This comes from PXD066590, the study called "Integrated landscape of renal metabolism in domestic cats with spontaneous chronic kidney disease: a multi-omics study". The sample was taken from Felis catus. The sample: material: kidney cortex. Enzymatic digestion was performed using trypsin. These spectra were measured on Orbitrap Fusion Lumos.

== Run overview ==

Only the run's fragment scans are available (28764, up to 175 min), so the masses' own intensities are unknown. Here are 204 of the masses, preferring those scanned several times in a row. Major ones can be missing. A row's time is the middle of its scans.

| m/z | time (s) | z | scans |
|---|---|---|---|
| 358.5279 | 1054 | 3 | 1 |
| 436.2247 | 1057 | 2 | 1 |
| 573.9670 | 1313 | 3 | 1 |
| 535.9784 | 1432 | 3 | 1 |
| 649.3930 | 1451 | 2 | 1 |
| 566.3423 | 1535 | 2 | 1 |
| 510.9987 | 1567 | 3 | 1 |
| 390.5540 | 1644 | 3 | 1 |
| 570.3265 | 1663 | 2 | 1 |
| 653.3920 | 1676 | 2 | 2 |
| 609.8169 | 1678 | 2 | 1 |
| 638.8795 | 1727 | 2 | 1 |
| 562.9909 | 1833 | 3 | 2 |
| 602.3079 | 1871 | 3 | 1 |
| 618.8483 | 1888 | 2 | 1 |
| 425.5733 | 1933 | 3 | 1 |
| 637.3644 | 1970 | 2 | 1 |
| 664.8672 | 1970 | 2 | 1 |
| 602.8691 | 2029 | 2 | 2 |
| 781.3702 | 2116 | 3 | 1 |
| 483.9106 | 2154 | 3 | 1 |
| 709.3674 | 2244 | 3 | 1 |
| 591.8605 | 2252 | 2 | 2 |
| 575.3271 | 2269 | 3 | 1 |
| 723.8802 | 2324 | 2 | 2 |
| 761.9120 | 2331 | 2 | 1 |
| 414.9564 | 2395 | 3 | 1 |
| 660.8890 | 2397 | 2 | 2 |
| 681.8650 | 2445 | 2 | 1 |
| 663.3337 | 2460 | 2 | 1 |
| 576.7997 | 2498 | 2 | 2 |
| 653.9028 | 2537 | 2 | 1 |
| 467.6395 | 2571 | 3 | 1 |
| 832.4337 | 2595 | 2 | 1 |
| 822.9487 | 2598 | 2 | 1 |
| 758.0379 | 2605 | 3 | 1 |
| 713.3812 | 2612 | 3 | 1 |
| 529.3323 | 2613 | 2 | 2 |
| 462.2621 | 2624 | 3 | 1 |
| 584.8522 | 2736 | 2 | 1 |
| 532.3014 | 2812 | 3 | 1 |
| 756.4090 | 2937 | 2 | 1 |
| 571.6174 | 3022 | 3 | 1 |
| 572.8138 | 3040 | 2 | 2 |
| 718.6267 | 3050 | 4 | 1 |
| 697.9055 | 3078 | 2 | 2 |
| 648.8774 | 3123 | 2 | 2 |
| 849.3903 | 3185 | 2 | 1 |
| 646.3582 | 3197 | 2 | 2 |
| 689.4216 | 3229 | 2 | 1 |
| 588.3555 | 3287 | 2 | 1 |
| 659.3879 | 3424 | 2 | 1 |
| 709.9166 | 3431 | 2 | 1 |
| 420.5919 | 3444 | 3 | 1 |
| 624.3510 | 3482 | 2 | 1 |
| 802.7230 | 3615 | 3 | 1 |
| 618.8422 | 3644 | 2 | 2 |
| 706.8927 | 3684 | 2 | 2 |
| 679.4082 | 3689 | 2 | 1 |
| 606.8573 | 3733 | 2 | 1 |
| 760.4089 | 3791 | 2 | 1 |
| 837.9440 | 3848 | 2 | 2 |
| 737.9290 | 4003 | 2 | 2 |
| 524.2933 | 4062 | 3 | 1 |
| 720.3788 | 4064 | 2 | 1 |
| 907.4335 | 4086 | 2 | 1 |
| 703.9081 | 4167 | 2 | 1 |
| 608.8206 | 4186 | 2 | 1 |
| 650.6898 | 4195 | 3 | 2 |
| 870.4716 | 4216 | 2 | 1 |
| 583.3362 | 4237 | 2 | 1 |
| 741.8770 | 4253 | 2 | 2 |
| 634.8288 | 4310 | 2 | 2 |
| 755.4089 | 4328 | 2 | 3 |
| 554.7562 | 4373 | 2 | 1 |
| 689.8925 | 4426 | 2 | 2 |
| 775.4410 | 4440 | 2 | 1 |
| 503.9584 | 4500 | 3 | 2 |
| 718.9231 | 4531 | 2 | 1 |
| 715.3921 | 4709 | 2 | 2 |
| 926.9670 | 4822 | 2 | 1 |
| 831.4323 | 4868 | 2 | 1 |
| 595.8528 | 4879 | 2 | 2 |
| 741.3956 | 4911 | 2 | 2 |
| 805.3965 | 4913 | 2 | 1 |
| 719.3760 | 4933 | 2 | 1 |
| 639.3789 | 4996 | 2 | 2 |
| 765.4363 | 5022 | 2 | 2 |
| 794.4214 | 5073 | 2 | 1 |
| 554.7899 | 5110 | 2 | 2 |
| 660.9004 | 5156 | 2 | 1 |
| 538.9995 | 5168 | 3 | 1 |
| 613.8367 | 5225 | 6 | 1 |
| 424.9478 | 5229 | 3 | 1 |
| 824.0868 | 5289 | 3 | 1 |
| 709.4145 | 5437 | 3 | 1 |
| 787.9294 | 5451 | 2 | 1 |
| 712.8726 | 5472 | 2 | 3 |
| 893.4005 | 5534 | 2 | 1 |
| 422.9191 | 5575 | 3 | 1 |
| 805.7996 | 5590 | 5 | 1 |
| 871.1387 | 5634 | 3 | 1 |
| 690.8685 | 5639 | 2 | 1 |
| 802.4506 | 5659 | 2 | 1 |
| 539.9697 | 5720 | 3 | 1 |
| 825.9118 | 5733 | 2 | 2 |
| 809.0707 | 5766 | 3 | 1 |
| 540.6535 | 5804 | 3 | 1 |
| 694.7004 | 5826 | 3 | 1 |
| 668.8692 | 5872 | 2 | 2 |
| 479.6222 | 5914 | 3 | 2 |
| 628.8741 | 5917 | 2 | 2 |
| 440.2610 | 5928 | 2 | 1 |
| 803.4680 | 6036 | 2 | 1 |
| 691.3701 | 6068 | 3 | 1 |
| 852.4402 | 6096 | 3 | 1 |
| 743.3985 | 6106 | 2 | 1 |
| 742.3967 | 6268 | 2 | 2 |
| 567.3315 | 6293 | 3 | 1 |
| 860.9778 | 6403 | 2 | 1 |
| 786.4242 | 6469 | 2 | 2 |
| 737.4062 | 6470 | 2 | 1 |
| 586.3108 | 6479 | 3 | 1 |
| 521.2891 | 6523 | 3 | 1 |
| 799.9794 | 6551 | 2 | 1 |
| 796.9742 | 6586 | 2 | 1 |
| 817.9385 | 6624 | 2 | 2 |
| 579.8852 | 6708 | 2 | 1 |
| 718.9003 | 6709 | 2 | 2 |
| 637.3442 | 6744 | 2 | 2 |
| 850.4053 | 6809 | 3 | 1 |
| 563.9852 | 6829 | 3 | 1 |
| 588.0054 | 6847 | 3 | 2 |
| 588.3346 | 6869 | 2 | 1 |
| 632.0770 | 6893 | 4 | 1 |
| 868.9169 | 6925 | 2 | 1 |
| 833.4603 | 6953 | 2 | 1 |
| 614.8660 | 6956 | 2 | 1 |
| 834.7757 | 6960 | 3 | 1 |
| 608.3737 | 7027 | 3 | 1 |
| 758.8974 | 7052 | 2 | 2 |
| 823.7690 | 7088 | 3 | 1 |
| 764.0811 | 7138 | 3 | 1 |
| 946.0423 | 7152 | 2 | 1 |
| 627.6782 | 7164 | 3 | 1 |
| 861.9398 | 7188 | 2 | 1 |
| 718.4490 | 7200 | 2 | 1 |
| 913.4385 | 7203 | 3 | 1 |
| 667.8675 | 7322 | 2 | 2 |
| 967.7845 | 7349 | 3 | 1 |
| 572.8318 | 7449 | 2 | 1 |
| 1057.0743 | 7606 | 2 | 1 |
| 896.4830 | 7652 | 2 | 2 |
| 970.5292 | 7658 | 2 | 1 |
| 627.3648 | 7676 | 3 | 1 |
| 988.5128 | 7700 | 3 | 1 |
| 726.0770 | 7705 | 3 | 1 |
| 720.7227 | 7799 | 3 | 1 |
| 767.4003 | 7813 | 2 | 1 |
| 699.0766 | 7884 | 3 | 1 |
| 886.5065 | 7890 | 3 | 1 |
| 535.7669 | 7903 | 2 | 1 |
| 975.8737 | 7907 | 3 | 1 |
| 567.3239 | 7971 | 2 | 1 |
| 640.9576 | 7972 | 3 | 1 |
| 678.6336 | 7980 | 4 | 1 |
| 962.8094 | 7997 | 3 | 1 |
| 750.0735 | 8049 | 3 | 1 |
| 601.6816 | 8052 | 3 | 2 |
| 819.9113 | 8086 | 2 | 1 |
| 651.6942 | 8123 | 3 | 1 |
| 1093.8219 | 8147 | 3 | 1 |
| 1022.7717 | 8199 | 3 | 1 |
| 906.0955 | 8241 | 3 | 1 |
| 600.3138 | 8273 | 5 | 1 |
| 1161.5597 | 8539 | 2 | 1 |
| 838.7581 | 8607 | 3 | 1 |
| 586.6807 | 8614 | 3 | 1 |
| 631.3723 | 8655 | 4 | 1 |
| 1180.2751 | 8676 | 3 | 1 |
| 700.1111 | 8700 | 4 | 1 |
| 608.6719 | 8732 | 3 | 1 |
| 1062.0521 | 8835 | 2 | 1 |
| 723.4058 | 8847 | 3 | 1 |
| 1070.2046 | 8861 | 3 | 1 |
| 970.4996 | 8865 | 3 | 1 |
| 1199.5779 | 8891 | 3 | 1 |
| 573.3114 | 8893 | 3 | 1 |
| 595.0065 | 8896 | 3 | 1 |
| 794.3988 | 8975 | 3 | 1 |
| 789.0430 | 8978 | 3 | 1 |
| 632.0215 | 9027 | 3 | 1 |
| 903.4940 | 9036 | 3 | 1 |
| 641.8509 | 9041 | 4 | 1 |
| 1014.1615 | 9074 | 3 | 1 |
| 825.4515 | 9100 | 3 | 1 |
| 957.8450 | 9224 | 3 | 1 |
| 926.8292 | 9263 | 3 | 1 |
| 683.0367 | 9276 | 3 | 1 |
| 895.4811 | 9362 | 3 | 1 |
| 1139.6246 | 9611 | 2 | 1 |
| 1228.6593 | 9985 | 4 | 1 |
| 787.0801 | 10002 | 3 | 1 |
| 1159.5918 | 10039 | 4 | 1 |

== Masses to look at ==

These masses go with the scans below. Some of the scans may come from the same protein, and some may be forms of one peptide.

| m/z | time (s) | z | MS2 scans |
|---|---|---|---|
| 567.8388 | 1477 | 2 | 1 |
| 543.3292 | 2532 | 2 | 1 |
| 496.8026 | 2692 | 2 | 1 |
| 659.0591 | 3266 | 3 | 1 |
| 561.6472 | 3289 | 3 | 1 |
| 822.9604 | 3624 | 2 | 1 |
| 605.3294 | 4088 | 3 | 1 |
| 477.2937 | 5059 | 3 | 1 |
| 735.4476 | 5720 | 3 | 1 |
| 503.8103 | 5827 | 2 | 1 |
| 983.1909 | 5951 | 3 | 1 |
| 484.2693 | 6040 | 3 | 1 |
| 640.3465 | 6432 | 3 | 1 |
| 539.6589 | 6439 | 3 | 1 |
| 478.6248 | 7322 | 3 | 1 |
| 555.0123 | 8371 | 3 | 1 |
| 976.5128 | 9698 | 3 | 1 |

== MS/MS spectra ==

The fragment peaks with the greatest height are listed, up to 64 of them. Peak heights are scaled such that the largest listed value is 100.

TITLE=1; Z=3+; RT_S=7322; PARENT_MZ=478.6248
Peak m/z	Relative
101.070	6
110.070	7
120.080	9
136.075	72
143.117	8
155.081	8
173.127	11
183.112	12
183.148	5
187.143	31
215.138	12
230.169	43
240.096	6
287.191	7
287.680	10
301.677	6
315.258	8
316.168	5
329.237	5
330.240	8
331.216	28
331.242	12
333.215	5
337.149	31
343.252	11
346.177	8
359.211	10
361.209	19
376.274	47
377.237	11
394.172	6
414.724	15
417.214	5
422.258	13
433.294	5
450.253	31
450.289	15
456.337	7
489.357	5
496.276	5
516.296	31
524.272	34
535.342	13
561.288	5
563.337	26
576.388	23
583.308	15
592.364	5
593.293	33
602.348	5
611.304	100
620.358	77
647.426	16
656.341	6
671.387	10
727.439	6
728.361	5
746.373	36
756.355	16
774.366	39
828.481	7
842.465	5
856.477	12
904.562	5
Peak identities: 376.27 [y1] | 576.39 [y3] | 647.43 [y4] | 904.56 [y7] | 215.14 [b2] | 346.18 [b3] | 417.21 [b4] | 656.34 [b7-H2O] | 187.14 [a2] | 230.17 [tag ion]
Candidates:
1. TLMALGSLAVTK[TMT6plex] (0.90)
From: Transgelin (TAGLN, A0ABI8ADB1)

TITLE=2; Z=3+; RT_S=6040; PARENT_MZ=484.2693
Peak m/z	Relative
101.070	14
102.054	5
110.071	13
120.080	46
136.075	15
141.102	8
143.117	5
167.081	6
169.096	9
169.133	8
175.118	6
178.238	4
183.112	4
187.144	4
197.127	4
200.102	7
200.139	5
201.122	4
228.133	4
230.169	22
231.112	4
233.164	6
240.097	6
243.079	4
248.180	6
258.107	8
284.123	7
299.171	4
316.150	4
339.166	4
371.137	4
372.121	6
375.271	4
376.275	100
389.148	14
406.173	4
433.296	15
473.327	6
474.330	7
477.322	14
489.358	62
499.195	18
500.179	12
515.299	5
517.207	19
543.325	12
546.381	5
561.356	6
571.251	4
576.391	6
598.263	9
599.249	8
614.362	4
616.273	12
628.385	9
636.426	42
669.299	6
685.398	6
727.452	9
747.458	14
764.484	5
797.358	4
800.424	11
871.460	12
Peak identities: 376.28 [y1] | 489.36 [y2] | 636.43 [y3] | 764.48 [y4] | 389.15 [b3] | 517.21 [b4] | 616.27 [b5] | 747.46 [y4-NH3] | 243.08 [b2-NH3] | 371.14 [b3-H2O] | 372.12 [b3-NH3] | 499.20 [b4-H2O] | 500.18 [b4-NH3] | 598.26 [b5-H2O] | 599.25 [b5-NH3] | 669.30 [b6-H2O] | 797.36 [b7-H2O] | 101.07 [a1] | 200.10 [int(AQ)] | 200.14 [int(QV-CO)] | 228.13 [int(QV)] | 240.10 [int(EQ-H2O)] | 258.11 [int(EQ)] | 299.17 [int(QVA)] | 102.05 [immonium E] | 120.08 [immonium F] | 230.17 [tag ion]
Candidates:
1. QMEQVAQFLK[TMT6plex] (0.99)
From: Transgelin (TAGLN, A0ABI8ADB1)

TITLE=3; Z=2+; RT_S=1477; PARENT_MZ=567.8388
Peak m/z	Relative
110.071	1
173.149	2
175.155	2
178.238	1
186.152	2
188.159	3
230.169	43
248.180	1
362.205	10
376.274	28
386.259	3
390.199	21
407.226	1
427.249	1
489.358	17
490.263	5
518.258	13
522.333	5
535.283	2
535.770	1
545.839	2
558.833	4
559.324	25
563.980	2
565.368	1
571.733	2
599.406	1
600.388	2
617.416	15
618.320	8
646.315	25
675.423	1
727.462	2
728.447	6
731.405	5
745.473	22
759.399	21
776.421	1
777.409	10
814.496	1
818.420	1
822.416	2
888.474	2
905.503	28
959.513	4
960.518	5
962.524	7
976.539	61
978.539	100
Peak identities: -
Candidates: unknown

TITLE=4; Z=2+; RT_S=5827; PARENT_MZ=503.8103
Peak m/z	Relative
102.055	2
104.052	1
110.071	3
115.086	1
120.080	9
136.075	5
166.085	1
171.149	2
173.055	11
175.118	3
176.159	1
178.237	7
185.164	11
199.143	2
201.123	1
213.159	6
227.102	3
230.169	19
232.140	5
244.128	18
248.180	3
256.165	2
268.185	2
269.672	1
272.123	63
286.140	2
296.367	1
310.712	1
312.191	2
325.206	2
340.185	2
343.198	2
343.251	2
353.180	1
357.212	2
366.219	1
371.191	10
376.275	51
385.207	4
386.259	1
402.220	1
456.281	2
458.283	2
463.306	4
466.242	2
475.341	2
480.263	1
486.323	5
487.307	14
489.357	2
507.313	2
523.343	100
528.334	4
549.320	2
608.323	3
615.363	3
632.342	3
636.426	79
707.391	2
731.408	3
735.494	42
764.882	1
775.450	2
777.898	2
Peak identities: 376.28 [y1] | 523.34 [y2] | 636.43 [y3] | 735.49 [y4] | 173.06 [b2] | 272.12 [b3] | 371.19 [b4] | 353.18 [b4-H2O] | 244.13 [a3] | 343.20 [a4] | 171.15 [int(VV-CO)] | 185.16 [int(VL-CO)] | 199.14 [int(VV)] | 213.16 [int(VL)] | 256.17 [int(GVV)] | 120.08 [immonium F] | 230.17 [tag ion]
Candidates:
1. DGVVLFK[TMT6plex] (0.95)
From: Protein disulfide-isomerase (P4HB, A0ABI7YP54)

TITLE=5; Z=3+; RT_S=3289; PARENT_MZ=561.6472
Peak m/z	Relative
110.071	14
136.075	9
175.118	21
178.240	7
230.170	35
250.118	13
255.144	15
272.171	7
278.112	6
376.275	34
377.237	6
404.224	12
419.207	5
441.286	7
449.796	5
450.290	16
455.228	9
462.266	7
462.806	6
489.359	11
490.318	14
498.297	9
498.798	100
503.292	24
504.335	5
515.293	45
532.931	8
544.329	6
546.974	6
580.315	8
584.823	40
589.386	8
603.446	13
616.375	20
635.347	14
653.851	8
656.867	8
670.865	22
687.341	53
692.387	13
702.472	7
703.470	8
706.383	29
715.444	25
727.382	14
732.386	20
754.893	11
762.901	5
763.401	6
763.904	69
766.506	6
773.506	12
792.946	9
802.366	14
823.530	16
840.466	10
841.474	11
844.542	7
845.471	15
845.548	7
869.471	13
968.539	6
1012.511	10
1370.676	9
Peak identities: 175.12 [y1] | 272.17 [y2] | 515.29 [y5] | 687.34 [y7] | 802.37 [y8] | 580.32 [y9²⁺] | 653.85 [y10²⁺] | 377.24 [b1] | 441.29 [b3²⁺] | 498.80 [b4²⁺] | 584.82 [b6²⁺] | 635.35 [b7²⁺] | 670.87 [b8²⁺] | 706.38 [b9²⁺] | 255.14 [y2-NH3] | 230.17 [tag ion]
Candidates:
1. [TMT6plex]-FFK[TMT6plex]N[Deamidated]GDTAAPR (0.99)
From: Protein disulfide-isomerase (P4HB, A0ABI7YP54)

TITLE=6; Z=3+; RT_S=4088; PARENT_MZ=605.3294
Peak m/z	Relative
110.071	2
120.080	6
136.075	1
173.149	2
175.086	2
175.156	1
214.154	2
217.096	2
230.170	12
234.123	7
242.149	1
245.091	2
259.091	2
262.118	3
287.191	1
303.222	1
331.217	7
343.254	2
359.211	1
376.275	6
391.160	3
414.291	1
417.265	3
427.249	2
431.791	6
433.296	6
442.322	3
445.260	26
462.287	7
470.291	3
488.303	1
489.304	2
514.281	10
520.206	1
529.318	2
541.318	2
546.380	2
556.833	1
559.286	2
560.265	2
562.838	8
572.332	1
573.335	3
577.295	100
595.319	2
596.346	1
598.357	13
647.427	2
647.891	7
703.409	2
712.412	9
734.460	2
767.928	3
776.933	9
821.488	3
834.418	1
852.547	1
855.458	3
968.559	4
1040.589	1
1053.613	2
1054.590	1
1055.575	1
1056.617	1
Peak identities: 376.28 [y1] | 431.79 [y3²⁺] | 489.30 [y4²⁺] | 562.84 [y5²⁺] | 598.36 [y6²⁺] | 647.89 [y7²⁺] | 712.41 [y8²⁺] | 776.93 [y9²⁺] | 262.12 [b2] | 391.16 [b3] | 520.21 [b4] | 703.41 [y8-H2O²⁺] | 767.93 [y9-H2O²⁺] | 245.09 [b2-NH3] | 234.12 [a2] | 120.08 [immonium F] | 230.17 [tag ion]
Candidates:
1. NFEEVAFDEK[TMT6plex]K[TMT6plex] (0.99)
From: Protein disulfide-isomerase (P4HB, A0ABI7YP54)

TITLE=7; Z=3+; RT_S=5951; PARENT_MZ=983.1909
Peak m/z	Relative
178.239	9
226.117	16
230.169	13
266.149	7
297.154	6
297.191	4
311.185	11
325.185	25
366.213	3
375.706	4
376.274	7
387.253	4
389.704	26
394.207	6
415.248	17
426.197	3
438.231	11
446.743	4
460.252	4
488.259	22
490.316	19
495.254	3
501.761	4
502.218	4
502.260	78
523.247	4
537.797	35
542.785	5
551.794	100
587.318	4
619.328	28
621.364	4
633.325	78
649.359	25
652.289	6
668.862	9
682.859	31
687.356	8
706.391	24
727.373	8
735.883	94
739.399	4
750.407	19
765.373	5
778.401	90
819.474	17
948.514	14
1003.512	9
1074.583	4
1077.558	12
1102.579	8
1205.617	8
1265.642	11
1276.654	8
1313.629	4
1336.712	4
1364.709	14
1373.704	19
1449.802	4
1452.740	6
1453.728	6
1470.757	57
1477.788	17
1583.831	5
Peak identities: 376.27 [y1] | 490.32 [y2] | 706.39 [y4] | 819.47 [y5] | 948.51 [y6] | 1077.56 [y7] | 1205.62 [y8] | 1276.65 [y9] | 1373.70 [y10] | 687.36 [y10²⁺] | 1470.76 [y11] | 735.88 [y11²⁺] | 1583.83 [y12] | 415.25 [b2] | 649.36 [b4] | 325.19 [b4²⁺] | 778.40 [b5] | 389.70 [b5²⁺] | 438.23 [b6²⁺] | 1003.51 [b7] | 502.26 [b7²⁺] | 1102.58 [b8] | 551.79 [b8²⁺] | 1265.64 [b9] | 633.33 [b9²⁺] | 1364.71 [b10] | 682.86 [b10²⁺] | 1477.79 [b11] | 739.40 [b11²⁺] | 1452.74 [y11-H2O] | 1453.73 [y11-NH3] | 727.37 [y11-NH3²⁺] | 542.79 [b8-H2O²⁺] | 387.25 [a2] | 621.36 [a4] | 750.41 [a5] | 1074.58 [a8] | 1336.71 [a10] | 1449.80 [a11] | 226.12 [int(QP)] | 266.15 [int(PPA)] | 297.15 [int(PAQ)] | 394.21 [int(PPAQ)] | 426.20 [int(PAQE)] | 523.25 [int(PPAQE)] | 587.32 [int(PQVYV)] | 652.29 [int(PPAQEE)] | 230.17 [tag ion]
Candidates:
1. [TMT6plex]-GQPHEPQVYVLPPAQEELSENK[TMT6plex] (0.99)
From: Ig-like domain-containing protein (A0ABI7Y1J8)

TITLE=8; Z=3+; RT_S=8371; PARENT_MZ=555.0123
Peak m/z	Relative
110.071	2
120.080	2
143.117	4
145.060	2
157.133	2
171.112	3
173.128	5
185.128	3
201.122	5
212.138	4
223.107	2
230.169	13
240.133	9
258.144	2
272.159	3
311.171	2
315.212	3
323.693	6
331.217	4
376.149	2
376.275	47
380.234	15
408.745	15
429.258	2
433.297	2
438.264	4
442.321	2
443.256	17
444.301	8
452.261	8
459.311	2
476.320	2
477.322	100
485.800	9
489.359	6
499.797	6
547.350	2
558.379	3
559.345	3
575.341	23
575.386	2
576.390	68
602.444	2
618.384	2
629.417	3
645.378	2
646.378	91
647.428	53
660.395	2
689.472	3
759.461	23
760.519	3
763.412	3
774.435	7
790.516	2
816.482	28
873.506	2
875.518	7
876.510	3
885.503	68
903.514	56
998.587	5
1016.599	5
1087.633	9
Compared with scan 1, this peptide measures about 229.16 Da heavier. Shared peaks include that scan's y1, y3 and y4. Moved by the same mass: that scan's b2 to 444.30, b3 to 575.34, b4 to 646.38.
Peak identities: 376.28 [y1] | 477.32 [y2] | 576.39 [y3] | 647.43 [y4] | 331.22 [b1] | 444.30 [b2] | 575.34 [b3] | 646.38 [b4] | 759.46 [b5] | 816.48 [b6] | 903.51 [b7] | 1016.60 [b8] | 1087.63 [b9] | 459.31 [y2-H2O] | 558.38 [y3-H2O] | 629.42 [y4-H2O] | 315.21 [y4-H2O²⁺] | 885.50 [b7-H2O] | 998.59 [b8-H2O] | 547.35 [a3] | 618.38 [a4] | 875.52 [a7] | 143.12 [int(LG-CO)] | 145.06 [int(GS)] | 157.13 [int(AL-CO)] | 171.11 [int(LG)] | 173.13 [int(SL-CO)] | 185.13 [int(AL)] | 201.12 [int(SL)] | 240.13 [int(LGS-H2O)] | 258.14 [int(LGS)] | 272.16 [int(SLA)] | 230.17 [tag ion]
Candidates:
1. [TMT6plex]-TLMALGSLAVTK[TMT6plex] (0.99)
From: Transgelin (TAGLN, A0ABI8ADB1)

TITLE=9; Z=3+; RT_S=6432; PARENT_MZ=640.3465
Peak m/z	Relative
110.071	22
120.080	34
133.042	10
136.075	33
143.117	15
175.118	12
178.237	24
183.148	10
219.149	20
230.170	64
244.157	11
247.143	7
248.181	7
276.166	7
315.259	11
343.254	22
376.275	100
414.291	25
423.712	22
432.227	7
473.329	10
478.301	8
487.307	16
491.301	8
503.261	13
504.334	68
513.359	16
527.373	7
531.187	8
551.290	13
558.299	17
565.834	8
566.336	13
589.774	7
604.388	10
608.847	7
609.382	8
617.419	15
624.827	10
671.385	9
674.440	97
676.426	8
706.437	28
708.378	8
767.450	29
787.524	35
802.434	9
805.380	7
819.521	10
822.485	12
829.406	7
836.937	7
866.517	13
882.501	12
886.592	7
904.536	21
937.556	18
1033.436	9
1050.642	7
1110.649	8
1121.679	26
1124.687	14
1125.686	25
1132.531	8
Peak identities: 376.28 [y1] | 504.33 [y2] | 617.42 [y3] | 674.44 [y4] | 787.52 [y5] | 886.59 [y6] | 558.30 [y14³⁺] | 247.14 [b2] | 432.23 [b4] | 503.26 [b5] | 1033.44 [b10] | 487.31 [y2-NH3] | 244.16 [y2-NH3²⁺] | 219.15 [a2] | 531.19 [int(PDSAC[Carbamidomethyl])] | 120.08 [immonium F] | 133.04 [immonium C(cam)] | 230.17 [tag ion]
Candidates:
1. VFANAPDSAC[Carbamidomethyl]VIGLQK[TMT6plex] (0.99)
From: ATP-dependent 6-phosphofructokinase (PFKL, A0ABI7XWV2)

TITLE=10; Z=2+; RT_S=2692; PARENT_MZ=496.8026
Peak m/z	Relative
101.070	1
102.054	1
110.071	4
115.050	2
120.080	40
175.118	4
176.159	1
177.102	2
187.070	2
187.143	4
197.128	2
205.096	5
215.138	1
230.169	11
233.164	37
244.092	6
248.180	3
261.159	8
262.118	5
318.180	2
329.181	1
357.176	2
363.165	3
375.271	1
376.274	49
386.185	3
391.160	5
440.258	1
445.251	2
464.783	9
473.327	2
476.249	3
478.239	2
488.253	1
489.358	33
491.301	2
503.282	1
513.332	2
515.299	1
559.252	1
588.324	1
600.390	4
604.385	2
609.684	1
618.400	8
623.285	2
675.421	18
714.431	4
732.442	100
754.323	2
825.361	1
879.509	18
Peak identities: 376.27 [y1] | 489.36 [y2] | 618.40 [y3] | 675.42 [y4] | 732.44 [y5] | 879.51 [y6] | 440.26 [y6²⁺] | 261.16 [b2] | 318.18 [b3] | 600.39 [y3-H2O] | 714.43 [y5-H2O] | 233.16 [a2] | 115.05 [int(GG)] | 177.10 [int(FG-CO)] | 187.07 [int(GE)] | 205.10 [int(FG)] | 244.09 [int(GGE)] | 262.12 [int(FGG)] | 357.18 [int(GGEI)] | 391.16 [int(FGGE)] | 102.05 [immonium E] | 120.08 [immonium F] | 230.17 [tag ion]
Candidates:
1. IFGGEIK[TMT6plex] (0.99)
From: Protein disulfide-isomerase (P4HB, A0ABI7YP54)

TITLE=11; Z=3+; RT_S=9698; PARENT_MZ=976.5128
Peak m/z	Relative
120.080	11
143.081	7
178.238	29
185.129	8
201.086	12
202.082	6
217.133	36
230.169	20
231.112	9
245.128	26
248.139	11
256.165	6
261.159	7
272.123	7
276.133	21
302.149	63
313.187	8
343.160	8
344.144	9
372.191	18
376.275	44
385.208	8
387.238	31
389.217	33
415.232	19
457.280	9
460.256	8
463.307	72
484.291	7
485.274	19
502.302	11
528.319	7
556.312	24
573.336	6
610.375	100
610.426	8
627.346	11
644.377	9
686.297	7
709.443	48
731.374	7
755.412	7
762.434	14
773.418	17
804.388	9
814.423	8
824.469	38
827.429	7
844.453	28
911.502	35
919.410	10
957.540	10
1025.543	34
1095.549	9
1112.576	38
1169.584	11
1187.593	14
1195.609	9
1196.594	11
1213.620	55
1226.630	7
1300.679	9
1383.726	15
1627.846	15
Peak identities: 376.28 [y1] | 463.31 [y2] | 610.38 [y3] | 709.44 [y4] | 824.47 [y5] | 911.50 [y6] | 1025.54 [y7] | 1112.58 [y8] | 1213.62 [y9] | 1383.73 [y11] | 1627.85 [y13] | 814.42 [y13²⁺] | 276.13 [b2] | 389.22 [b3] | 502.30 [b4] | 573.34 [b5] | 644.38 [b6] | 773.42 [b7] | 844.45 [b8] | 957.54 [b9] | 1187.59 [b11] | 1300.68 [b12] | 1095.55 [y8-NH3] | 1195.61 [y9-H2O] | 1196.59 [y9-NH3] | 372.19 [b3-NH3] | 484.29 [b4-H2O] | 485.27 [b4-NH3] | 556.31 [b5-NH3] | 627.35 [b6-NH3] | 755.41 [b7-H2O] | 827.43 [b8-NH3] | 1169.58 [b11-H2O] | 248.14 [a2] | 143.08 [int(AA)] | 185.13 [int(LA)] | 201.09 [int(AE)] | 202.08 [int(SN)] | 217.13 [int(PF-CO)] | 245.13 [int(PF)] | 256.17 [int(LAA)] | 261.16 [int(FL)] | 272.12 [int(AAE)] | 302.15 [int(PFG)] | 343.16 [int(AAEA)] | 344.14 [int(IDD)] | 385.21 [int(LAAE)] | 415.23 [int(IPFG)] | 120.08 [immonium F] | 230.17 [tag ion]
Candidates:
1. QFLLAAEAIDDIPFGITSNSDVFSK[TMT6plex] (0.99)
From: Protein disulfide-isomerase (P4HB, A0ABI7YP54)

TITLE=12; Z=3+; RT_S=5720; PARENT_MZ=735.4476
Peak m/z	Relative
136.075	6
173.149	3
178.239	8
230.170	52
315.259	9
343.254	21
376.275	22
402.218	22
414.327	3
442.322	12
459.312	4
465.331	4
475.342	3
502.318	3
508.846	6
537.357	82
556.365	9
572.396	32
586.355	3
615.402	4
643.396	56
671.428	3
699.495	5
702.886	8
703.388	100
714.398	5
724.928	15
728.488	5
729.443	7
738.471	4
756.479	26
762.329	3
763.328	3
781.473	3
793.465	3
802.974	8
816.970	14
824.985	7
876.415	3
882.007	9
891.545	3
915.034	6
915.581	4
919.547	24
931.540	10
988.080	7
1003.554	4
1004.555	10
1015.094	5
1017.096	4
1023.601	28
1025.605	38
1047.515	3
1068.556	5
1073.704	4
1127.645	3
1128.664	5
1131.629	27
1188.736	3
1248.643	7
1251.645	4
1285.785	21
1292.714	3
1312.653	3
Peak identities: 376.28 [y1] | 475.34 [y2] | 572.40 [y3] | 465.33 [y4²⁺] | 508.85 [y5²⁺] | 1073.70 [y6] | 537.36 [y6²⁺] | 1188.74 [y7] | 1285.79 [y8] | 724.93 [y9²⁺] | 781.47 [y10²⁺] | 824.99 [y11²⁺] | 882.01 [y12²⁺] | 931.54 [y13²⁺] | 343.25 [b1] | 442.32 [b2] | 556.37 [b3] | 643.40 [b4] | 756.48 [b5] | 919.55 [b6] | 1131.63 [b8] | 816.97 [b11²⁺] | 915.03 [b13²⁺] | 586.36 [y7-NH3²⁺] | 738.47 [b5-H2O] | 315.26 [a1] | 414.33 [a2] | 615.40 [a4] | 728.49 [a5] | 891.55 [a6] | 729.44 [precursor-H2O³⁺] | 502.32 [int(GSK[TMT6plex])] | 714.40 [int(PDGSK[TMT6plex])] | 136.08 [immonium Y] | 230.17 [tag ion]
Candidates:
1. [TMT6plex]-LVNSLYPDGSK[TMT6plex]PVK[TMT6plex] (0.99)
From: Transgelin (TAGLN, A0ABI8ADB1)

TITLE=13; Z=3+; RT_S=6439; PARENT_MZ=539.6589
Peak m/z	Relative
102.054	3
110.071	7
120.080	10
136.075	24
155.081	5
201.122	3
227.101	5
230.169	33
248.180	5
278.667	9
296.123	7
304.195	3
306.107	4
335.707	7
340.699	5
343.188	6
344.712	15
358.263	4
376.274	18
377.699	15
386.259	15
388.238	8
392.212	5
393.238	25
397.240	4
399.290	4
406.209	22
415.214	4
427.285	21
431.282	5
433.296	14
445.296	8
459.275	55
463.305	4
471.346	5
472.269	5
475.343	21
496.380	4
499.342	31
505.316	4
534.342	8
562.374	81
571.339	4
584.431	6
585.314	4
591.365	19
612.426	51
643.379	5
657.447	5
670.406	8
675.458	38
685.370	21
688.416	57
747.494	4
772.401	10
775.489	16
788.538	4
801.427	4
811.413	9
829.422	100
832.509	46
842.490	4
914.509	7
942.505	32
Peak identities: 475.34 [y2] | 562.37 [y3] | 675.46 [y4] | 788.54 [y5] | 388.24 [b2] | 459.28 [b3] | 685.37 [b5] | 772.40 [b6] | 829.42 [b7] | 942.51 [b8] | 657.45 [y4-H2O] | 386.26 [y5-NH3²⁺] | 571.34 [y9-NH3²⁺] | 811.41 [b7-H2O] | 431.28 [a3] | 801.43 [a7] | 914.51 [a8] | 201.12 [int(LS)] | 227.10 [int(PE)] | 427.29 [int(SK[TMT6plex]-H2O)] | 445.30 [int(SK[TMT6plex])] | 102.05 [immonium E] | 230.17 [tag ion]
Candidates:
1. [TMT6plex]-ASAPESGLLSK[TMT6plex]V (0.99)
From: Isochorismatase domain-containing protein 1 (ISOC1, A0ABI7Y884)

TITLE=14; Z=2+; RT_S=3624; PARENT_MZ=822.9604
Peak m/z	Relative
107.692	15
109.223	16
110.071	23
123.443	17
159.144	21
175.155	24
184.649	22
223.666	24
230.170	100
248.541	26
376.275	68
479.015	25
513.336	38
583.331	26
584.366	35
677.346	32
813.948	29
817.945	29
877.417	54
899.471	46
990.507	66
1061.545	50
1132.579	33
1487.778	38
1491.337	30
Peak identities: 376.28 [y1] | 513.34 [y2] | 584.37 [y3] | 677.35 [b4] | 877.42 [b6] | 990.51 [b7] | 1061.55 [b8] | 1132.58 [b9] | 813.95 [precursor-H2O²⁺] | 110.07 [immonium H] | 230.17 [tag ion]
Candidates:
1. [TMT6plex]-GNFEEALAAHK[TMT6plex] (0.99)
From: Protein disulfide-isomerase (P4HB, A0ABI7YP54)

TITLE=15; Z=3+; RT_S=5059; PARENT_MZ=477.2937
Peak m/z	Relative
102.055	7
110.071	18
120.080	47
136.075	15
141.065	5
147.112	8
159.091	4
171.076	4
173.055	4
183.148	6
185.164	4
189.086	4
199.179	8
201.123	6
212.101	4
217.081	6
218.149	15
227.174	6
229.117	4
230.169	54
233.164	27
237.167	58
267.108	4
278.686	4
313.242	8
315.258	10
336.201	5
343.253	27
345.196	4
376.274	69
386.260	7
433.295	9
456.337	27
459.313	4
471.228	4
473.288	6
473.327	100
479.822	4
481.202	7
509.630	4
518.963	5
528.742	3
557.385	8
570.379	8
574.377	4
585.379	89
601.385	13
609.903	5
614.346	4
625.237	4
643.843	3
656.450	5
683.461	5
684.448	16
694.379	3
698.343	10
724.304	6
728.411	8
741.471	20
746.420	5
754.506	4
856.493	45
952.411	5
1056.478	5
Peak identities: 376.27 [y1] | 473.33 [y2] | 237.17 [y2²⁺] | 574.38 [y3] | 746.42 [y5] | 343.25 [b1] | 456.34 [b2] | 585.38 [b3] | 684.45 [b4] | 741.47 [b5] | 856.49 [b6] | 278.69 [y3-H2O²⁺] | 336.20 [y4-H2O²⁺] | 728.41 [y5-H2O] | 315.26 [a1] | 557.39 [a3] | 656.45 [a4] | 173.06 [int(GD)] | 189.09 [int(DT-CO)] | 201.12 [int(EV-CO)] | 217.08 [int(DT)] | 229.12 [int(EV)] | 102.06 [immonium E] | 230.17 [tag ion]
Candidates:
1. [TMT6plex]-IIEVGDTPK[TMT6plex] (0.99)
From: Translocon Sec61/SecY plug domain-containing protein (SEC61A1, A0ABI7WS95)

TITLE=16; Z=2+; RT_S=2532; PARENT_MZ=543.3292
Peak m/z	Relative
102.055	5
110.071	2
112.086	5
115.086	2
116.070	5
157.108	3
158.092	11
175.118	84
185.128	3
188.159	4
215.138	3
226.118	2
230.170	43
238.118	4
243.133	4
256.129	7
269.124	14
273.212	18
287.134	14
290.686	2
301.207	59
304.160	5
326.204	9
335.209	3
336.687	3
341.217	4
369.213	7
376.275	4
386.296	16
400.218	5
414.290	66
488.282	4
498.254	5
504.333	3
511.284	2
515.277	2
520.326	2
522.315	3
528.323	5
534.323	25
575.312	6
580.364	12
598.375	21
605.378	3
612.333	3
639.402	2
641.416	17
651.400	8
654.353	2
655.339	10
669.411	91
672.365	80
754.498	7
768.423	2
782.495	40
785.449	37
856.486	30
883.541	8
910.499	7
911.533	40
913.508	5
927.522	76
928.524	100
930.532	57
Peak identities: 175.12 [y1] | 304.16 [y2] | 488.28 [y4] | 575.31 [y5] | 672.37 [y6] | 336.69 [y6²⁺] | 785.45 [y7] | 301.21 [b1] | 414.29 [b2] | 598.38 [b4] | 669.41 [b5] | 782.50 [b6] | 911.53 [b7] | 157.11 [y1-H2O] | 158.09 [y1-NH3] | 287.13 [y2-NH3] | 400.22 [y3-NH3] | 654.35 [y6-H2O] | 655.34 [y6-NH3] | 768.42 [y7-NH3] | 580.36 [b4-H2O] | 651.40 [b5-H2O] | 273.21 [a1] | 386.30 [a2] | 641.42 [a5] | 754.50 [a6] | 883.54 [a7] | 534.32 [precursor-H2O²⁺] | 185.13 [int(AI)] | 215.14 [int(IE-CO)] | 238.12 [int(PSA-H2O)] | 243.13 [int(IE)] | 256.13 [int(PSA)] | 369.21 [int(LPSA)] | 498.25 [int(PSAIE)] | 102.06 [immonium E] | 112.09 [immonium R-NH3] | 230.17 [tag ion]
Candidates:
1. [TMT6plex]-ALPSAIER (0.99)
From: a variant or close relative of Ig-like domain-containing protein (A0ABI7Y1J8)

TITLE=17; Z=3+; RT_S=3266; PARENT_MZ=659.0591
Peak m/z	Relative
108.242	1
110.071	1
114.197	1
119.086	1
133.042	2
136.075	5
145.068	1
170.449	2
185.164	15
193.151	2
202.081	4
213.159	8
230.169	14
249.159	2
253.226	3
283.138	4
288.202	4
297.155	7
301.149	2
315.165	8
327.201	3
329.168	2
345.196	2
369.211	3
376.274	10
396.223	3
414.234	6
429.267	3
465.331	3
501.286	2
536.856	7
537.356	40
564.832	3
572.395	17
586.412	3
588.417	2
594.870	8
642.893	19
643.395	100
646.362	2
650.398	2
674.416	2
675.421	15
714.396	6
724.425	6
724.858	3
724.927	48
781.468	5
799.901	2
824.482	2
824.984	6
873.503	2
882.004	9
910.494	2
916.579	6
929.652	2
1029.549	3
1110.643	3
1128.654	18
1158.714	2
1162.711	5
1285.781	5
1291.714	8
Compared with scan 12, this peptide measures about 229.17 Da lighter. Recurring here: scan 12's y3, y4²⁺, y6²⁺, y8, y9²⁺, y10²⁺, y11²⁺ and y12²⁺. Shifted by that mass: scan 12's b2 to 213.16, b3 to 327.20, b4 to 414.23.
Peak identities: 376.27 [y1] | 572.40 [y3] | 929.65 [y4] | 465.33 [y4²⁺] | 537.36 [y6²⁺] | 594.87 [y7²⁺] | 1285.78 [y8] | 643.40 [y8²⁺] | 724.93 [y9²⁺] | 781.47 [y10²⁺] | 824.98 [y11²⁺] | 882.00 [y12²⁺] | 213.16 [b2] | 327.20 [b3] | 414.23 [b4] | 396.22 [b4-H2O] | 185.16 [a2] | 202.08 [int(NS)] | 283.14 [int(VNS-H2O)] | 297.16 [int(NSL-H2O)] | 301.15 [int(VNS)] | 315.17 [int(NSL)] | 714.40 [int(PDGSK[TMT6plex])] | 136.08 [immonium Y] | 230.17 [tag ion]
Candidates:
1. LVNSLYPDGSK[TMT6plex]PVK[TMT6plex] (0.99)
From: Transgelin (TAGLN, A0ABI8ADB1)

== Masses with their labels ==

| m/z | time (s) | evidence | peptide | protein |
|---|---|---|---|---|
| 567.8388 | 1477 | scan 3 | unlabelled | - |
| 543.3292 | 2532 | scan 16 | [TMT6plex]-ALPSAIER | a variant or close relative of Ig-like domain-containing protein (A0ABI7Y1J8) |
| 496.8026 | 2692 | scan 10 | IFGGEIK[TMT6plex] | P4HB |
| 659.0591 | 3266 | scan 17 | LVNSLYPDGSK[TMT6plex]PVK[TMT6plex] | TAGLN |
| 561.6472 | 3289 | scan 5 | [TMT6plex]-FFK[TMT6plex]N[Deamidated]GDTAAPR | P4HB |
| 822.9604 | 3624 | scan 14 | [TMT6plex]-GNFEEALAAHK[TMT6plex] | P4HB |
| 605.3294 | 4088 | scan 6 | NFEEVAFDEK[TMT6plex]K[TMT6plex] | P4HB |
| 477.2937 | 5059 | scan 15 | [TMT6plex]-IIEVGDTPK[TMT6plex] | SEC61A1 |
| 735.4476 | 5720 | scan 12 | [TMT6plex]-LVNSLYPDGSK[TMT6plex]PVK[TMT6plex] | TAGLN |
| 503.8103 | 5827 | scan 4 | DGVVLFK[TMT6plex] | P4HB |
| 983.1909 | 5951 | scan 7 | [TMT6plex]-GQPHEPQVYVLPPAQEELSENK[TMT6plex] | Ig-like domain-containing protein (A0ABI7Y1J8) |
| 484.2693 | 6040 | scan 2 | QMEQVAQFLK[TMT6plex] | TAGLN |
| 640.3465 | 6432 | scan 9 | VFANAPDSAC[Carbamidomethyl]VIGLQK[TMT6plex] | PFKL |
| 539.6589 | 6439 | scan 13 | [TMT6plex]-ASAPESGLLSK[TMT6plex]V | ISOC1 |
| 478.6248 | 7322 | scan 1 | TLMALGSLAVTK[TMT6plex] | TAGLN |
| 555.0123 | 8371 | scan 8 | [TMT6plex]-TLMALGSLAVTK[TMT6plex] | TAGLN |
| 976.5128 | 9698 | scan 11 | QFLLAAEAIDDIPFGITSNSDVFSK[TMT6plex] | P4HB |

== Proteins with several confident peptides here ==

- Scans 1, 2, 8, 12 and 17: 3 peptides of Transgelin (TAGLN, A0ABI8ADB1). These scans cover residues 94-107, 119-128 and 158-169 of its 230 residues.
- Scans 4, 5, 6, 10, 11 and 14: 6 peptides of Protein disulfide-isomerase (P4HB, A0ABI7YP54). These scans cover residues 34-44, 106-116, 173-197, 203-209, 250-256 and 378-388 of its 510 residues.
- Scans 7 and 16: 2 peptides of Ig-like domain-containing protein (A0ABI7Y1J8) or of its close relatives.